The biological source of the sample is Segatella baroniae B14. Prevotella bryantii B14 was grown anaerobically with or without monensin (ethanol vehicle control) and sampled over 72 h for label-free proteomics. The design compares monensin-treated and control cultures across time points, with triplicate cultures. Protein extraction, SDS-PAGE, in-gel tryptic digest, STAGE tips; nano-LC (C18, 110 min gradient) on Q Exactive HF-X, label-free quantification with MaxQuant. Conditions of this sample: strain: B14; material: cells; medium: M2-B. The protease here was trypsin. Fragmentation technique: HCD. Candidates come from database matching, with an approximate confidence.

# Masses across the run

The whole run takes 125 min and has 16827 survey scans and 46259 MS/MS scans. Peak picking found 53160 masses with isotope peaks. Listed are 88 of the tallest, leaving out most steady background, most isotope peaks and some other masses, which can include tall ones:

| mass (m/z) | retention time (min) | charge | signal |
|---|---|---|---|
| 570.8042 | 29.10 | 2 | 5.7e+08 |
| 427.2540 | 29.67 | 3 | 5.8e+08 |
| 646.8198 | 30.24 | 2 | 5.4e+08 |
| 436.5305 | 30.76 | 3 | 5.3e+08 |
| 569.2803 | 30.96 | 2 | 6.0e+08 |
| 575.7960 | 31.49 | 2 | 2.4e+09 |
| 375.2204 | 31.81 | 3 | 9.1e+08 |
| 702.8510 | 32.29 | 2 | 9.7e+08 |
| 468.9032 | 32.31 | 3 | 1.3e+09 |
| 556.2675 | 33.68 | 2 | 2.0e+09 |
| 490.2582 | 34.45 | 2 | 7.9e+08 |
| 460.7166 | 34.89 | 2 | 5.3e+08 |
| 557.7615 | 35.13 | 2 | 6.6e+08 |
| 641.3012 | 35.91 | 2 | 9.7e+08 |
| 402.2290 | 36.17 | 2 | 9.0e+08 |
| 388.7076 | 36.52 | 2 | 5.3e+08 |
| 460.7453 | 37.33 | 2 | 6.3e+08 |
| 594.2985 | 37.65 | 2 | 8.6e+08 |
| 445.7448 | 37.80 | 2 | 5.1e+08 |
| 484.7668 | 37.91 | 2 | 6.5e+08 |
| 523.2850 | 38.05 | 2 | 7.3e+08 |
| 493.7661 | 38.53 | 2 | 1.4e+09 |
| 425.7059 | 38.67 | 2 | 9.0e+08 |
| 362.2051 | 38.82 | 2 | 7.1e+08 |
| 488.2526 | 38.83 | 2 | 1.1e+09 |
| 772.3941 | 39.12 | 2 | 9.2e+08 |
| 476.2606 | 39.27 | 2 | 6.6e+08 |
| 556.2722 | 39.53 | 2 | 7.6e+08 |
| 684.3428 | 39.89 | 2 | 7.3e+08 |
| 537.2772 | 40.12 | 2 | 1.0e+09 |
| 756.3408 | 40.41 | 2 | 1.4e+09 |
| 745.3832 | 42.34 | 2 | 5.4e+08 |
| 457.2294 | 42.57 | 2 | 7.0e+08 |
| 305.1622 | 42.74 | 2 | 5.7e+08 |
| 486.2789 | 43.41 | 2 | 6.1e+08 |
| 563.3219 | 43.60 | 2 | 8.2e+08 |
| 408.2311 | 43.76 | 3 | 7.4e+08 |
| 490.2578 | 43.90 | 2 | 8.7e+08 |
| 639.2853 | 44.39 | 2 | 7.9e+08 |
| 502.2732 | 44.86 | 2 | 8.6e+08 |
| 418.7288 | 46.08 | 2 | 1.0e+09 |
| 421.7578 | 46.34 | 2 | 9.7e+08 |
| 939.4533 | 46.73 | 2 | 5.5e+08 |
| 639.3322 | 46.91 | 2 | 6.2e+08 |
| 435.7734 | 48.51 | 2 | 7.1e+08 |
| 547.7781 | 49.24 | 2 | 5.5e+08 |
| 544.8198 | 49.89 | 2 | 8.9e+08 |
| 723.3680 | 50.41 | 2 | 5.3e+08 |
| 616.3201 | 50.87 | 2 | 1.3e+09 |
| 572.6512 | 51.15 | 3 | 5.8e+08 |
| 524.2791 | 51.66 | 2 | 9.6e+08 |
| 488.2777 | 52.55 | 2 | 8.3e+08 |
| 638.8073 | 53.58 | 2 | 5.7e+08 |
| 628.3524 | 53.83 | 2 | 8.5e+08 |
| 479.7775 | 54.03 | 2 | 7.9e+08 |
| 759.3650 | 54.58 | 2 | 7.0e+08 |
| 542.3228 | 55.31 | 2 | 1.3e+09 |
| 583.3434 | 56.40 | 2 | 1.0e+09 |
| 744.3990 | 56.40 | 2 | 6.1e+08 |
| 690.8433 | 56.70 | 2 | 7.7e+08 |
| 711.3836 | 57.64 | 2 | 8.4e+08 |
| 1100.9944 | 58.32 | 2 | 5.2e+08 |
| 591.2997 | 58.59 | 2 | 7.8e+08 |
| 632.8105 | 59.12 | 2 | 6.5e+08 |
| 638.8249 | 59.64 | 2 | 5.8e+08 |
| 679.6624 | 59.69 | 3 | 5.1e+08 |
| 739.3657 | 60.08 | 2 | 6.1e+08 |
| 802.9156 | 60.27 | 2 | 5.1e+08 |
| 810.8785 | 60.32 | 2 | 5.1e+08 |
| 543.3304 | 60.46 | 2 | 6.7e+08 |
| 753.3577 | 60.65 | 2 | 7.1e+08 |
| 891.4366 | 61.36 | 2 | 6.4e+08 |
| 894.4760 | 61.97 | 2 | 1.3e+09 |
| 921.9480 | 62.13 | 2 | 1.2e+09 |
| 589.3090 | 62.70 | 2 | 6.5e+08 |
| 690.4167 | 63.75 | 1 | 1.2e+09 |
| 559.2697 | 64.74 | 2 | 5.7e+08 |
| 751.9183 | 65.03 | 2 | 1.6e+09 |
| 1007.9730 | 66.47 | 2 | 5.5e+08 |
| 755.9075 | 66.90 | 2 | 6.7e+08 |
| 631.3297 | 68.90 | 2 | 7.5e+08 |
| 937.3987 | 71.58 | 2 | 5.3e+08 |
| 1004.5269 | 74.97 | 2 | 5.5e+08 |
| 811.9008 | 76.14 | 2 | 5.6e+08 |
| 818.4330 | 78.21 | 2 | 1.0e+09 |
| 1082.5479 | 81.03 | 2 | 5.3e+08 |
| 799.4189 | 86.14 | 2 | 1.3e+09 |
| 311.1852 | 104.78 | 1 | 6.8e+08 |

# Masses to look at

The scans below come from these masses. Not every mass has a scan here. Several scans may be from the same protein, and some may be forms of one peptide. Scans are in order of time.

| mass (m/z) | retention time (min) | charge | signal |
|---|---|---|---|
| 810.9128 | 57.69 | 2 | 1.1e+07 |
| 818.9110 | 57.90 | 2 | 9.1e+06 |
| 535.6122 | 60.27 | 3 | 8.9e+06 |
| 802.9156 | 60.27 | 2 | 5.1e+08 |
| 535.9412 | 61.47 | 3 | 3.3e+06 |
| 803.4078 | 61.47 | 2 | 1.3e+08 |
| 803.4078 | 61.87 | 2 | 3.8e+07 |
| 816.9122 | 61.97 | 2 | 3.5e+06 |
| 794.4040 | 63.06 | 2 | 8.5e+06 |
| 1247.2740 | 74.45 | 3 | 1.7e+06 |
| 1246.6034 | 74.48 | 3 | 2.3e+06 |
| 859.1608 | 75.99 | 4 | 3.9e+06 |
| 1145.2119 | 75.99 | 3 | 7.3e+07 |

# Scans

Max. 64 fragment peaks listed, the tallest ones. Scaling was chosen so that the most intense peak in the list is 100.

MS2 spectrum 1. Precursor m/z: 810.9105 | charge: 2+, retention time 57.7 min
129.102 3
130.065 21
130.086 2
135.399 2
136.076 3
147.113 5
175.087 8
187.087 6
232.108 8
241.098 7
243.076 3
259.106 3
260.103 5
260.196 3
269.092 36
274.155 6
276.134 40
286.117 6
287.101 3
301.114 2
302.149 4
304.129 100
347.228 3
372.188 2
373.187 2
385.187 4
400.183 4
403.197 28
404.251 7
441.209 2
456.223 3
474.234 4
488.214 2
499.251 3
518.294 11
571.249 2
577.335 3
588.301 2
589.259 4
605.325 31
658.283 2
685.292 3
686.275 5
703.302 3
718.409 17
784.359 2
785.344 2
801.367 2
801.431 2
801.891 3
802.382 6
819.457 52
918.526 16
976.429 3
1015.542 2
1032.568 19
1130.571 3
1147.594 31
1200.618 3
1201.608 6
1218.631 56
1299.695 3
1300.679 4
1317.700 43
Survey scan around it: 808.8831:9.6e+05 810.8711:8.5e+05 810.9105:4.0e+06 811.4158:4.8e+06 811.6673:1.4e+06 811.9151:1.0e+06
Peaks accounted for: 129.102 is y1-H2O | 130.086 is y1-NH3 | 147.113 is y1 | 260.196 is y2 | 274.155 is internal W[+15.9949]V-CO | 276.134 is a2 | 286.117 is b2-H2O | 301.114 is internal ADN | 302.149 is internal W[+15.9949]V | 304.129 is b2 | 347.228 is y3 | 372.188 is internal LSNG | 373.187 is internal W[+15.9949]VA | 385.187 is b3-H2O | 400.183 is internal VADN | 403.197 is b3 | 404.251 is y4 | 456.223 is b4-H2O | 474.234 is b4 | 488.214 is internal W[+15.9949]VAD | 518.294 is y5 | 571.249 is b5-H2O | 588.301 is y6-NH3 | 589.259 is b5 | 605.325 is y6 | 685.292 is b6-H2O | 686.275 is b6-NH3 | 703.302 is b6 | 718.409 is y7 | 784.359 is b7-H2O | 785.344 is b7-NH3 | 819.457 is y8 | 918.526 is y9 | 1015.542 is y10-NH3 | 1032.568 is y10 | 1130.571 is y11-NH3 | 1147.594 is y11 | 1200.618 is y12-H2O | 1201.608 is y12-NH3 | 1218.631 is y12 | 1299.695 is y13-H2O | 1300.679 is y13-NH3 | 1317.700 is y13
Top candidate: TW[+15.9949]VADNVTLSNGSIK (fair)

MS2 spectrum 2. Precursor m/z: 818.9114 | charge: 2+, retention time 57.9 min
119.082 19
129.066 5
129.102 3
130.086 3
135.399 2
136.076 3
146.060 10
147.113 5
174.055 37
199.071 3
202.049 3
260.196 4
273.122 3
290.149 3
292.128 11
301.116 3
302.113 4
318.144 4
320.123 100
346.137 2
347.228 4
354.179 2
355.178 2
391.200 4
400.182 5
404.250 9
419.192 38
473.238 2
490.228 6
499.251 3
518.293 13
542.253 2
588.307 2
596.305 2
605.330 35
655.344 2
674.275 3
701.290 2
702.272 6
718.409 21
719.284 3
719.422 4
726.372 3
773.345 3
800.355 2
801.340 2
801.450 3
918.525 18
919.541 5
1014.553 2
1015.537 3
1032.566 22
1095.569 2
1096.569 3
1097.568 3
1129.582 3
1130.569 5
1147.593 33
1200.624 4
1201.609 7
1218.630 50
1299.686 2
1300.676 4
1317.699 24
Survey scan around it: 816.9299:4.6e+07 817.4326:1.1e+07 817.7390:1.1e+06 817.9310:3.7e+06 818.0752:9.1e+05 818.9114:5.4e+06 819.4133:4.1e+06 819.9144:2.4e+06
Peaks accounted for: 129.102 is y1-H2O | 130.086 is y1-NH3 | 147.113 is y1 | 260.196 is y2 | 290.149 is internal W[+31.9898]V-CO | 292.128 is a2 | 301.116 is internal ADN | 302.113 is b2-H2O | 318.144 is internal W[+31.9898]V | 320.123 is b2 | 346.137 is internal SNGS | 347.228 is y3 | 391.200 is a3 | 400.182 is internal VADN | 404.250 is y4 | 419.192 is b3 | 490.228 is b4 | 518.293 is y5 | 605.330 is y6 | 701.290 is b6-H2O | 702.272 is b6-NH3 | 718.409 is y7 | 800.355 is b7-H2O | 801.340 is b7-NH3 | 801.450 is y8-H2O | 918.525 is y9 | 1014.553 is y10-H2O | 1015.537 is y10-NH3 | 1032.566 is y10 | 1129.582 is y11-H2O | 1130.569 is y11-NH3 | 1147.593 is y11 | 1200.624 is y12-H2O | 1201.609 is y12-NH3 | 1218.630 is y12 | 1299.686 is y13-H2O | 1300.676 is y13-NH3 | 1317.699 is y13
Top candidate: TW[+31.9898]VADNVTLSNGSIK (good)

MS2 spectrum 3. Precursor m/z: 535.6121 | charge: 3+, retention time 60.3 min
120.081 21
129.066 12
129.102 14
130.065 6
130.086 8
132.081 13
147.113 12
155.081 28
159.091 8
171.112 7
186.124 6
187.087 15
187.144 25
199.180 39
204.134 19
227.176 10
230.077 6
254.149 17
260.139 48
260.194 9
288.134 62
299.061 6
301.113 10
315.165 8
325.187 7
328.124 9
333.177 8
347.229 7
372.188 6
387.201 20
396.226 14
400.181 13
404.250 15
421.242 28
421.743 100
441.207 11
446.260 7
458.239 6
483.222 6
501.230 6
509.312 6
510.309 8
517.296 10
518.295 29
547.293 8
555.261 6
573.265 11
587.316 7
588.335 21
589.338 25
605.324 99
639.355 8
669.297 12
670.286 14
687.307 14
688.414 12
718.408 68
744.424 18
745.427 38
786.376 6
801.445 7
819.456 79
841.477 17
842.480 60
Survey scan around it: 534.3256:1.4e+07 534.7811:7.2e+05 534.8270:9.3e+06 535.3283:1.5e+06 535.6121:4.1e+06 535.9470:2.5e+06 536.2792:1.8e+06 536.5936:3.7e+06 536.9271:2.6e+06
Compared with scan 2, this peptide measures about 31.99 Da lighter. Shared peaks include that scan's y1, y2, y3, y4, y5, y6 and y7. Moved by the same mass: scan 2's b2 to 288.134, b3 to 387.201, b4 to 458.239.
Peaks accounted for: 129.102 is y1-H2O | 130.086 is y1-NH3 | 147.113 is y1 | 159.091 is Imm-W | 171.112 is internal VA | 230.077 is internal DN | 260.139 is a2 | 260.194 is y2 | 288.134 is b2 | 301.113 is internal ADN | 315.165 is internal NVT | 347.229 is y3 | 372.188 is internal LSNG | 387.201 is b3 | 400.181 is internal VADN | 404.250 is y4 | 458.239 is b4 | 518.295 is y5 | 555.261 is b5-H2O | 573.265 is b5 | 587.316 is y6-H2O | 605.324 is y6 | 669.297 is b6-H2O | 670.286 is b6-NH3 | 687.307 is b6 | 718.408 is y7 | 786.376 is b7 | 801.445 is y8-H2O | 819.456 is y8
Top candidate: TWVADNVTLSNGSIK (firm)
Apparently also in the isolation window: ILPGVAAIEGK (2+, m/z 534.33): 204.134 is y2 | 227.176 is b2 | 333.177 is y3 | 446.260 is y4 | 517.296 is y5 | 588.335 is y6 | 744.424 is y8 | 841.477 is y9

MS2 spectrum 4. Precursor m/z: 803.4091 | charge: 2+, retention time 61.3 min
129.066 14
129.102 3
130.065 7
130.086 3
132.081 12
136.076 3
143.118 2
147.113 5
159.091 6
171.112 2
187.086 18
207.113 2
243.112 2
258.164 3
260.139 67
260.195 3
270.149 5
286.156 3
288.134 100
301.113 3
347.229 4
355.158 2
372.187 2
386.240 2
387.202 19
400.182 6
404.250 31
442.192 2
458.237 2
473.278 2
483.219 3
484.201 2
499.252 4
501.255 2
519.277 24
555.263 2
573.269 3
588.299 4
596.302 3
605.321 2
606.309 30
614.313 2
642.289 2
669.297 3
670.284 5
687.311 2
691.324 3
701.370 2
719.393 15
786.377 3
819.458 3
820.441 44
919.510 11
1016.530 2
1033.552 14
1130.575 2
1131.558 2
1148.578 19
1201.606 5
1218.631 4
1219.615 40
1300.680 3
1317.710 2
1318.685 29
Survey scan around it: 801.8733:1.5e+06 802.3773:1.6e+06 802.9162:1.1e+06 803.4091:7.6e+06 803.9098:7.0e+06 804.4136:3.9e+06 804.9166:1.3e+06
Against scan 3, this peptide measures about 0.99 Da heavier. The peaks in common include that scan's b4, b5, b6, b7, y1, y2, y3 and y4. Moved by the same mass: that scan's y5 to 519.277, y6 to 606.309, y7 to 719.393, y8 to 820.441.
Peaks accounted for: 129.102 is y1-H2O | 130.086 is y1-NH3 | 143.118 is internal VA-CO | 147.113 is y1 | 159.091 is Imm-W | 171.112 is internal VA | 260.139 is a2 | 260.195 is y2 | 286.156 is internal WV | 288.134 is b2 | 301.113 is internal ADN | 347.229 is y3 | 386.240 is y4-H2O | 387.202 is b3 | 400.182 is internal VADN | 404.250 is y4 | 458.237 is b4 | 519.277 is y5 | 573.269 is b5 | 588.299 is y6-H2O | 606.309 is y6 | 669.297 is b6-H2O | 670.284 is b6-NH3 | 687.311 is b6 | 719.393 is y7 | 786.377 is b7 | 820.441 is y8 | 919.510 is y9 | 1016.530 is y10-NH3 | 1033.552 is y10 | 1130.575 is y11-H2O | 1131.558 is y11-NH3 | 1148.578 is y11 | 1201.606 is y12-H2O | 1219.615 is y12 | 1300.680 is y13-H2O | 1318.685 is y13
Top candidate: TWVADNVTLSN[+0.9840]GSIK (firm)

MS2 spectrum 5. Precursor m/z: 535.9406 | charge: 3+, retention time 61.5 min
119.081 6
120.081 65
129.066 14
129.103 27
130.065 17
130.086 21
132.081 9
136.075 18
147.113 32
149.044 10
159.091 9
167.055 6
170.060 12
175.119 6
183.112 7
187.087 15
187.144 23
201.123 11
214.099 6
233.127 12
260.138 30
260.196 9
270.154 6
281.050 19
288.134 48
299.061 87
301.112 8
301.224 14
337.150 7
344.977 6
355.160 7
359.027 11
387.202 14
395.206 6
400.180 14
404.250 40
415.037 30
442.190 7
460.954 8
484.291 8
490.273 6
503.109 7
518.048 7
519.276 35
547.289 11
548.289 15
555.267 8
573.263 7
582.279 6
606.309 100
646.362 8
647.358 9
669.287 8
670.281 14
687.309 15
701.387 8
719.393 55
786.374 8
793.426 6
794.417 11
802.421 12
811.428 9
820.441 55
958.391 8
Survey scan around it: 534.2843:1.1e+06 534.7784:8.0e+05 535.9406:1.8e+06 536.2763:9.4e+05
Same neutral mass as scan 4, at another charge and at about the same time. Recurring here: that scan's b7, y1, y2, y4, y5, y6, y7 and y8.
Peaks accounted for: 129.103 is y1-H2O | 130.086 is y1-NH3 | 147.113 is y1 | 159.091 is Imm-W | 183.112 is internal VT-H2O | 201.123 is internal VT | 260.196 is y2 | 288.134 is b2 | 301.112 is internal ADN | 387.202 is b3 | 400.180 is internal VADN | 404.250 is y4 | 519.276 is y5 | 573.263 is b5 | 606.309 is y6 | 670.281 is b6-NH3 | 687.309 is b6 | 701.387 is y7-H2O | 719.393 is y7 | 786.374 is b7 | 802.421 is y8-H2O | 820.441 is y8
Top candidate: TWVADNVTLSN[+0.9840]GSIK (firm)

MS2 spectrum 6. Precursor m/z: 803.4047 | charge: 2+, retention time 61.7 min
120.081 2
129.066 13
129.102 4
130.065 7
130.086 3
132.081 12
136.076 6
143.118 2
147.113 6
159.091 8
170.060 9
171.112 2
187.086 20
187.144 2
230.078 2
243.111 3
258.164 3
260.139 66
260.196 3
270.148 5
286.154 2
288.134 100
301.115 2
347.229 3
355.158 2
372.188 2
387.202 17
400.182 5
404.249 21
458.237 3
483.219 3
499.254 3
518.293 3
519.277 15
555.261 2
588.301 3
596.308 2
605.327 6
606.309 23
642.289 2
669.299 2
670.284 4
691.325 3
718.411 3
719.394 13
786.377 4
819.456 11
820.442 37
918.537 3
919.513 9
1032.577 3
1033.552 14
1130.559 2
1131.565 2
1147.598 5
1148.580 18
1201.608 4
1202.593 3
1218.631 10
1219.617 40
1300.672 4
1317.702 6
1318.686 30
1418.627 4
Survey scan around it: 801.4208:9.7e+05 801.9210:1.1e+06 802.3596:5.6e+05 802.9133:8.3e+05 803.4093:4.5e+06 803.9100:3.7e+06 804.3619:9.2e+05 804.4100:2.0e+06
Same neutral mass as scan 5, in a different charge state and at about the same time. Recurring here: that scan's b7, y1, y2, y4, y5, y6, y7 and y8.
Peaks accounted for: 129.102 is y1-H2O | 130.086 is y1-NH3 | 143.118 is internal VA-CO | 147.113 is y1 | 159.091 is Imm-W | 171.112 is internal VA | 230.078 is internal DN | 260.139 is a2 | 260.196 is y2 | 286.154 is internal WV | 288.134 is b2 | 301.115 is internal ADN | 347.229 is y3 | 387.202 is b3 | 400.182 is internal VADN | 404.249 is y4 | 458.237 is b4 | 519.277 is y5 | 555.261 is b5-H2O | 588.301 is y6-H2O | 606.309 is y6 | 669.299 is b6-H2O | 670.284 is b6-NH3 | 719.394 is y7 | 786.377 is b7 | 820.442 is y8 | 919.513 is y9 | 1033.552 is y10 | 1130.559 is y11-H2O | 1131.565 is y11-H2O iso1 | 1148.580 is y11 | 1201.608 is y12-H2O | 1219.617 is y12 | 1300.672 is y13-H2O | 1318.686 is y13
Top candidate: TWVADNVTLSN[+0.9840]GSIK (firm)

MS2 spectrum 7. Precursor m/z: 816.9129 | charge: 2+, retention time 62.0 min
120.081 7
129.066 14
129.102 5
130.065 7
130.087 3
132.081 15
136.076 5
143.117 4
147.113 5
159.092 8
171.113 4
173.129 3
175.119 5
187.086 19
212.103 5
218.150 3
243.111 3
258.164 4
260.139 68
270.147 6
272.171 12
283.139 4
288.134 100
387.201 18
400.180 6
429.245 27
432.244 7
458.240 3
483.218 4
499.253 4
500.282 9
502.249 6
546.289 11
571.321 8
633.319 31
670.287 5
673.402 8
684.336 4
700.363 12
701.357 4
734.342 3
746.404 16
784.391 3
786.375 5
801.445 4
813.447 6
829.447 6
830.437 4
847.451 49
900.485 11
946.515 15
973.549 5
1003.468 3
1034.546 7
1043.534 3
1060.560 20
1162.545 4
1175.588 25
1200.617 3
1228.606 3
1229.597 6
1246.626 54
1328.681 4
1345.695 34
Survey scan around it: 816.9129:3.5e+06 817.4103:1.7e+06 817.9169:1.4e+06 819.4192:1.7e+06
Against scan 3, the neutral mass is about 28.00 Da heavier. The peaks in common include that scan's b2, b3, b4, b7 and y1. Shifted by that mass: that scan's y4 to 432.244, y5 to 546.289, y6 to 633.319, y7 to 746.404, y8 to 847.451.
Peaks accounted for: 129.102 is y1-H2O | 130.087 is y1-NH3 | 143.117 is internal VA-CO | 147.113 is y1 | 159.092 is Imm-W | 171.113 is internal VA | 260.139 is a2 | 288.134 is b2 | 387.201 is b3 | 400.180 is internal VADN | 432.244 is y4 | 458.240 is b4 | 546.289 is y5 | 633.319 is y6 | 670.287 is b6-NH3 | 746.404 is y7 | 786.375 is b7 | 829.447 is y8-H2O | 847.451 is y8 | 946.515 is y9 | 1043.534 is y10-NH3 | 1060.560 is y10 | 1175.588 is y11 | 1228.606 is y12-H2O | 1229.597 is y12-NH3 | 1246.626 is y12 | 1345.695 is y13
Top candidate: TWVADNVTLSNGS[+27.9949]IK (good)

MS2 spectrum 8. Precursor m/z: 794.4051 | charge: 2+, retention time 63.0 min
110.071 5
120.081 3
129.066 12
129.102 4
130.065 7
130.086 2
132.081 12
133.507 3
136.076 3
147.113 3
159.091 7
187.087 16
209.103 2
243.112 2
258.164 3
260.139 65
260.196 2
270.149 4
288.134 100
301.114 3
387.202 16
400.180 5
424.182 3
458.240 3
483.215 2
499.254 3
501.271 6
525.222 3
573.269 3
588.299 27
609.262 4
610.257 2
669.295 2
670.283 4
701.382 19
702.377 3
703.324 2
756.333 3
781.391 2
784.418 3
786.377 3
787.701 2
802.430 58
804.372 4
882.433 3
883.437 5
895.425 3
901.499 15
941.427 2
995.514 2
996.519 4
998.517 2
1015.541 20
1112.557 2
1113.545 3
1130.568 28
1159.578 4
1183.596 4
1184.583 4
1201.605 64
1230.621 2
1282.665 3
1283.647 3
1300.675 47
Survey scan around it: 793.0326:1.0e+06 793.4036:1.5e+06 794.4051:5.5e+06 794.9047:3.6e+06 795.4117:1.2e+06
Relative to scan 3, this peptide measures about 17.02 Da lighter. Shared peaks include that scan's b2, b3, b4, b5, b7, y1 and y2. Shifted by that mass: scan 3's y5 to 501.271, y6 to 588.299, y7 to 701.382, y8 to 802.430.
Peaks accounted for: 129.102 is y1-H2O | 130.086 is y1-NH3 | 147.113 is y1 | 159.091 is Imm-W | 260.139 is a2 | 260.196 is y2 | 288.134 is b2 | 301.114 is internal ADN | 387.202 is b3 | 400.180 is internal VADN | 458.240 is b4 | 501.271 is y5 | 573.269 is b5 | 588.299 is y6 | 669.295 is b6-H2O | 670.283 is b6-NH3 | 701.382 is y7 | 784.418 is y8-H2O | 786.377 is b7 | 802.430 is y8 | 901.499 is y9 | 998.517 is y10-NH3 | 1015.541 is y10 | 1112.557 is y11-H2O | 1113.545 is y11-NH3 | 1130.568 is y11 | 1183.596 is y12-H2O | 1184.583 is y12-NH3 | 1201.605 is y12 | 1282.665 is y13-H2O | 1283.647 is y13-NH3 | 1300.675 is y13
Top candidate: TWVADNVTLSN[-17.0265]GSIK (fair)

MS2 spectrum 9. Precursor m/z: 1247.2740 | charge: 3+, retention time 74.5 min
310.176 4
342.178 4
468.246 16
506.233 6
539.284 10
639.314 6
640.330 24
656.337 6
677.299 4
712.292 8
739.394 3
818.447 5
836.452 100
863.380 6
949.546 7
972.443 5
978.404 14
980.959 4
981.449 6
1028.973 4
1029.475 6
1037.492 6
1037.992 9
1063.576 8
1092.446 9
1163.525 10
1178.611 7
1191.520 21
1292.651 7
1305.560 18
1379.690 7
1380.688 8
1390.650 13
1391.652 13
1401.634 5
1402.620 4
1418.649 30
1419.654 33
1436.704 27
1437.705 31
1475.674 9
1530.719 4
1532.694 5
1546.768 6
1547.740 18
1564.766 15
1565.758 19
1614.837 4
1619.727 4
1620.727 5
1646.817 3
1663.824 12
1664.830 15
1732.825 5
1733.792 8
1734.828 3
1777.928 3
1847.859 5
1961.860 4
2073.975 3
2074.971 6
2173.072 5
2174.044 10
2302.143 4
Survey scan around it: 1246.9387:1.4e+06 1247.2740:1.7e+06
Peaks accounted for: 310.176 is y2 | 342.178 is internal LNN | 468.246 is y4 | 506.233 is b4 | 539.284 is y5 | 640.330 is y6 | 677.299 is b6 | 739.394 is y7 | 818.447 is y8-H2O | 836.452 is y8 | 863.380 is b7 | 949.546 is y9 | 972.443 is b18-NH3^2 | 978.404 is b8 | 980.959 is b18^2 | 1028.973 is b19-NH3^2 | 1029.475 is b19-NH3^2 iso1 | 1037.492 is b19^2 | 1037.992 is b19^2 iso1 | 1063.576 is y10 | 1092.446 is b9 | 1163.525 is a10 | 1178.611 is y11 | 1191.520 is b10 | 1292.651 is y12 | 1305.560 is b11 | 1379.690 is y13 | 1380.688 is y13 iso1 | 1390.650 is a12 | 1391.652 is a12 iso1 | 1401.634 is b12-NH3 | 1418.649 is b12 | 1419.654 is y14-NH3 | 1436.704 is y14 | 1437.705 is y28^2 | 1475.674 is b13 | 1532.694 is b14 | 1546.768 is y15-H2O | 1547.740 is y15-NH3 | 1564.766 is y15 | 1565.758 is y15 iso1 | 1619.727 is b15 | 1620.727 is b15 iso1 | 1646.817 is y16-NH3 | 1663.824 is y16 | 1664.830 is y16 iso1 | 1732.825 is b16 | 2073.975 is b19 | 2074.971 is b19 iso1 | 2173.072 is b20 | 2302.143 is y23-NH3
Top candidate: FRSDGNWDNVNIGGSLNNLVQGSNDNIPVTAGTYK with an M+3 precursor (fair); alternatively FRSDGNWDNVNIGGSLN[+0.9840]NLVQGSNDNIPVTAGTYK with an M+2 precursor (speculative); alternatively FRSDGNWDNVNIGGSLNN[+0.9840]LVQGSNDNIPVTAGTYK with an M+2 precursor (speculative)
The 1 Da shift has two readings: isotope or deamidation.

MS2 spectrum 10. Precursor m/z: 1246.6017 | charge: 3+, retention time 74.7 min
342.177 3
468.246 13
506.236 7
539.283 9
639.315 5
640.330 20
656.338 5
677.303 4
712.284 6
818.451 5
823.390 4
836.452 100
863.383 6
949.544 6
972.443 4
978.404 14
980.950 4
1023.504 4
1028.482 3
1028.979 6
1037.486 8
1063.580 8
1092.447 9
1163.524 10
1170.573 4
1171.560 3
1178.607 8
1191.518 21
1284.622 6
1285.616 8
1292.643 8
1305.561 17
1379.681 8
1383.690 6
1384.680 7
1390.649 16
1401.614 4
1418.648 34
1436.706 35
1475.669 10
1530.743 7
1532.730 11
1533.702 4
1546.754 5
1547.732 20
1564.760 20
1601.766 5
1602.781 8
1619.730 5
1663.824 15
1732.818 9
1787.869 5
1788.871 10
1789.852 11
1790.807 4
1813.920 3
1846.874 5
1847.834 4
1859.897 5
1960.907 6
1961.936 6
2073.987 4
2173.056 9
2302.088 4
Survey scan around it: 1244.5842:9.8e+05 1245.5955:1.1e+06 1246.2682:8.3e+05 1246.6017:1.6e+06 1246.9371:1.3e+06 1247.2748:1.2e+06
Peaks accounted for: 342.177 is internal LNN | 468.246 is y4 | 506.236 is b4 | 539.283 is y5 | 640.330 is y6 | 677.303 is b6 | 818.451 is y8-H2O | 836.452 is y8 | 863.383 is b7 | 949.544 is y9 | 972.443 is b18-NH3^2 | 978.404 is b8 | 980.950 is b18^2 | 1028.482 is b19-H2O^2 | 1028.979 is b19-NH3^2 | 1037.486 is b19^2 | 1063.580 is y10 | 1092.447 is b9 | 1163.524 is a10 | 1170.573 is b22-H2O^2 | 1178.607 is y11 | 1191.518 is b10 | 1292.643 is y12 | 1305.561 is b11 | 1379.681 is y13 | 1390.649 is a12 | 1401.614 is b12-NH3 | 1418.648 is b12 | 1436.706 is y14 | 1475.669 is b13 | 1530.743 is y29^2 | 1546.754 is y15-H2O | 1547.732 is y15-NH3 | 1564.760 is y15 | 1619.730 is b15 | 1663.824 is y16 | 1732.818 is b16 | 1960.907 is b18 | 2073.987 is b19 | 2173.056 is b20
Top candidate: FRSDGNWDNVNIGGSLNNLVQGSNDNIPVTAGTYK with an M+1 precursor (firm)

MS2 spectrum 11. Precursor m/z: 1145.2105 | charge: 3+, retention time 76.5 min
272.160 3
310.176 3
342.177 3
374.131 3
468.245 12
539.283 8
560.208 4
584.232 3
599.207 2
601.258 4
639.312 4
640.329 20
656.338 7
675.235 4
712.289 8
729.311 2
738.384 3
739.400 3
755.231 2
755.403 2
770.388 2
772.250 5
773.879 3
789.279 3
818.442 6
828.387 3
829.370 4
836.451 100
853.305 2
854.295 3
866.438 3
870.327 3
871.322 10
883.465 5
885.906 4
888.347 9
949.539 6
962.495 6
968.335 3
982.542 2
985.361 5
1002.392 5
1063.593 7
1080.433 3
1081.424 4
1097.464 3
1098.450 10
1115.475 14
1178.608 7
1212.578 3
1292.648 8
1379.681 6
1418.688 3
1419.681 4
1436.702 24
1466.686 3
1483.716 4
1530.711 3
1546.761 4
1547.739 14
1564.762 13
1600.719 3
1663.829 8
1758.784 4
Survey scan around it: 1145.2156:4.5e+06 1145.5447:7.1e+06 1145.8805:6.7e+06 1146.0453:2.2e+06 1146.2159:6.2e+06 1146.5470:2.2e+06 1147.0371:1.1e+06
Peaks accounted for: 272.160 is internal VTA | 310.176 is y2 | 342.177 is internal LNN | 374.131 is b4 | 468.245 is y4 | 539.283 is y5 | 560.208 is b5 | 640.329 is y6 | 675.235 is b6 | 739.400 is y7 | 772.250 is b7-NH3 | 773.879 is y15-H2O^2 | 789.279 is b7 | 818.442 is y8-H2O | 836.451 is y8 | 871.322 is b8-NH3 | 888.347 is b8 | 949.539 is y9 | 985.361 is b9-NH3 | 1002.392 is b9 | 1097.464 is b10-H2O | 1098.450 is b10-NH3 | 1115.475 is b10 | 1178.608 is y11 | 1292.648 is y12 | 1379.681 is y13 | 1418.688 is y14-H2O | 1419.681 is y14-NH3 | 1436.702 is y14 | 1546.761 is y15-H2O | 1547.739 is y15-NH3 | 1564.762 is y15 | 1663.829 is y16
Top candidate: SDGNWDNVNIGGSLNNLVQGSNDNIPVTAGTYK (firm)

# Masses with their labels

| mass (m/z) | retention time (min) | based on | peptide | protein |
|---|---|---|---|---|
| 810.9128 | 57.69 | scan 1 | TW[+15.9949]VADNVTLSNGSIK (uncertain) | Type IV secretion system putative lipoprotein virB7 (D8DXY0), if the peptide is right |
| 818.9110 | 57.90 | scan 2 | TW[+31.9898]VADNVTLSNGSIK | Type IV secretion system putative lipoprotein virB7 (D8DXY0) |
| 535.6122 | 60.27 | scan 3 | TWVADNVTLSNGSIK | Type IV secretion system putative lipoprotein virB7 (D8DXY0) |
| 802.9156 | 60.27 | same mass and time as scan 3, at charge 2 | TWVADNVTLSNGSIK | Type IV secretion system putative lipoprotein virB7 (D8DXY0) |
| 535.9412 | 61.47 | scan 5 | TWVADNVTLSN[+0.9840]GSIK | Type IV secretion system putative lipoprotein virB7 (D8DXY0) |
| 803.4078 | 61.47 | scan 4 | TWVADNVTLSN[+0.9840]GSIK | Type IV secretion system putative lipoprotein virB7 (D8DXY0) |
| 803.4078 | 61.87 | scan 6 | TWVADNVTLSN[+0.9840]GSIK | Type IV secretion system putative lipoprotein virB7 (D8DXY0) |
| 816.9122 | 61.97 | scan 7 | TWVADNVTLSNGS[+27.9949]IK | Type IV secretion system putative lipoprotein virB7 (D8DXY0) |
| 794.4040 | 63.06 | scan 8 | TWVADNVTLSN[-17.0265]GSIK (uncertain) | Type IV secretion system putative lipoprotein virB7 (D8DXY0), if the peptide is right |
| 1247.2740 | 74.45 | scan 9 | FRSDGNWDNVNIGGSLNNLVQGSNDNIPVTAGTYK with an M+3 precursor (uncertain) | Type IV secretion system putative lipoprotein virB7 (D8DXY0) |
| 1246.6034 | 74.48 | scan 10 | FRSDGNWDNVNIGGSLNNLVQGSNDNIPVTAGTYK with an M+1 precursor | Type IV secretion system putative lipoprotein virB7 (D8DXY0) |
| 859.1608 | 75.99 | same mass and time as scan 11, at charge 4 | SDGNWDNVNIGGSLNNLVQGSNDNIPVTAGTYK | Type IV secretion system putative lipoprotein virB7 (D8DXY0) |
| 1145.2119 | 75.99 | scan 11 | SDGNWDNVNIGGSLNNLVQGSNDNIPVTAGTYK | Type IV secretion system putative lipoprotein virB7 (D8DXY0) |

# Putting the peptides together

- Scans 2, 3, 4, 5, 6, 7, 9, 10 and 11: 3 peptides of Type IV secretion system putative lipoprotein virB7 (PBR_0329, D8DXY0, Segatella baroniae). These scans cover residues 270-319 of its 339 residues. Scans 1 and 8 may belong here too.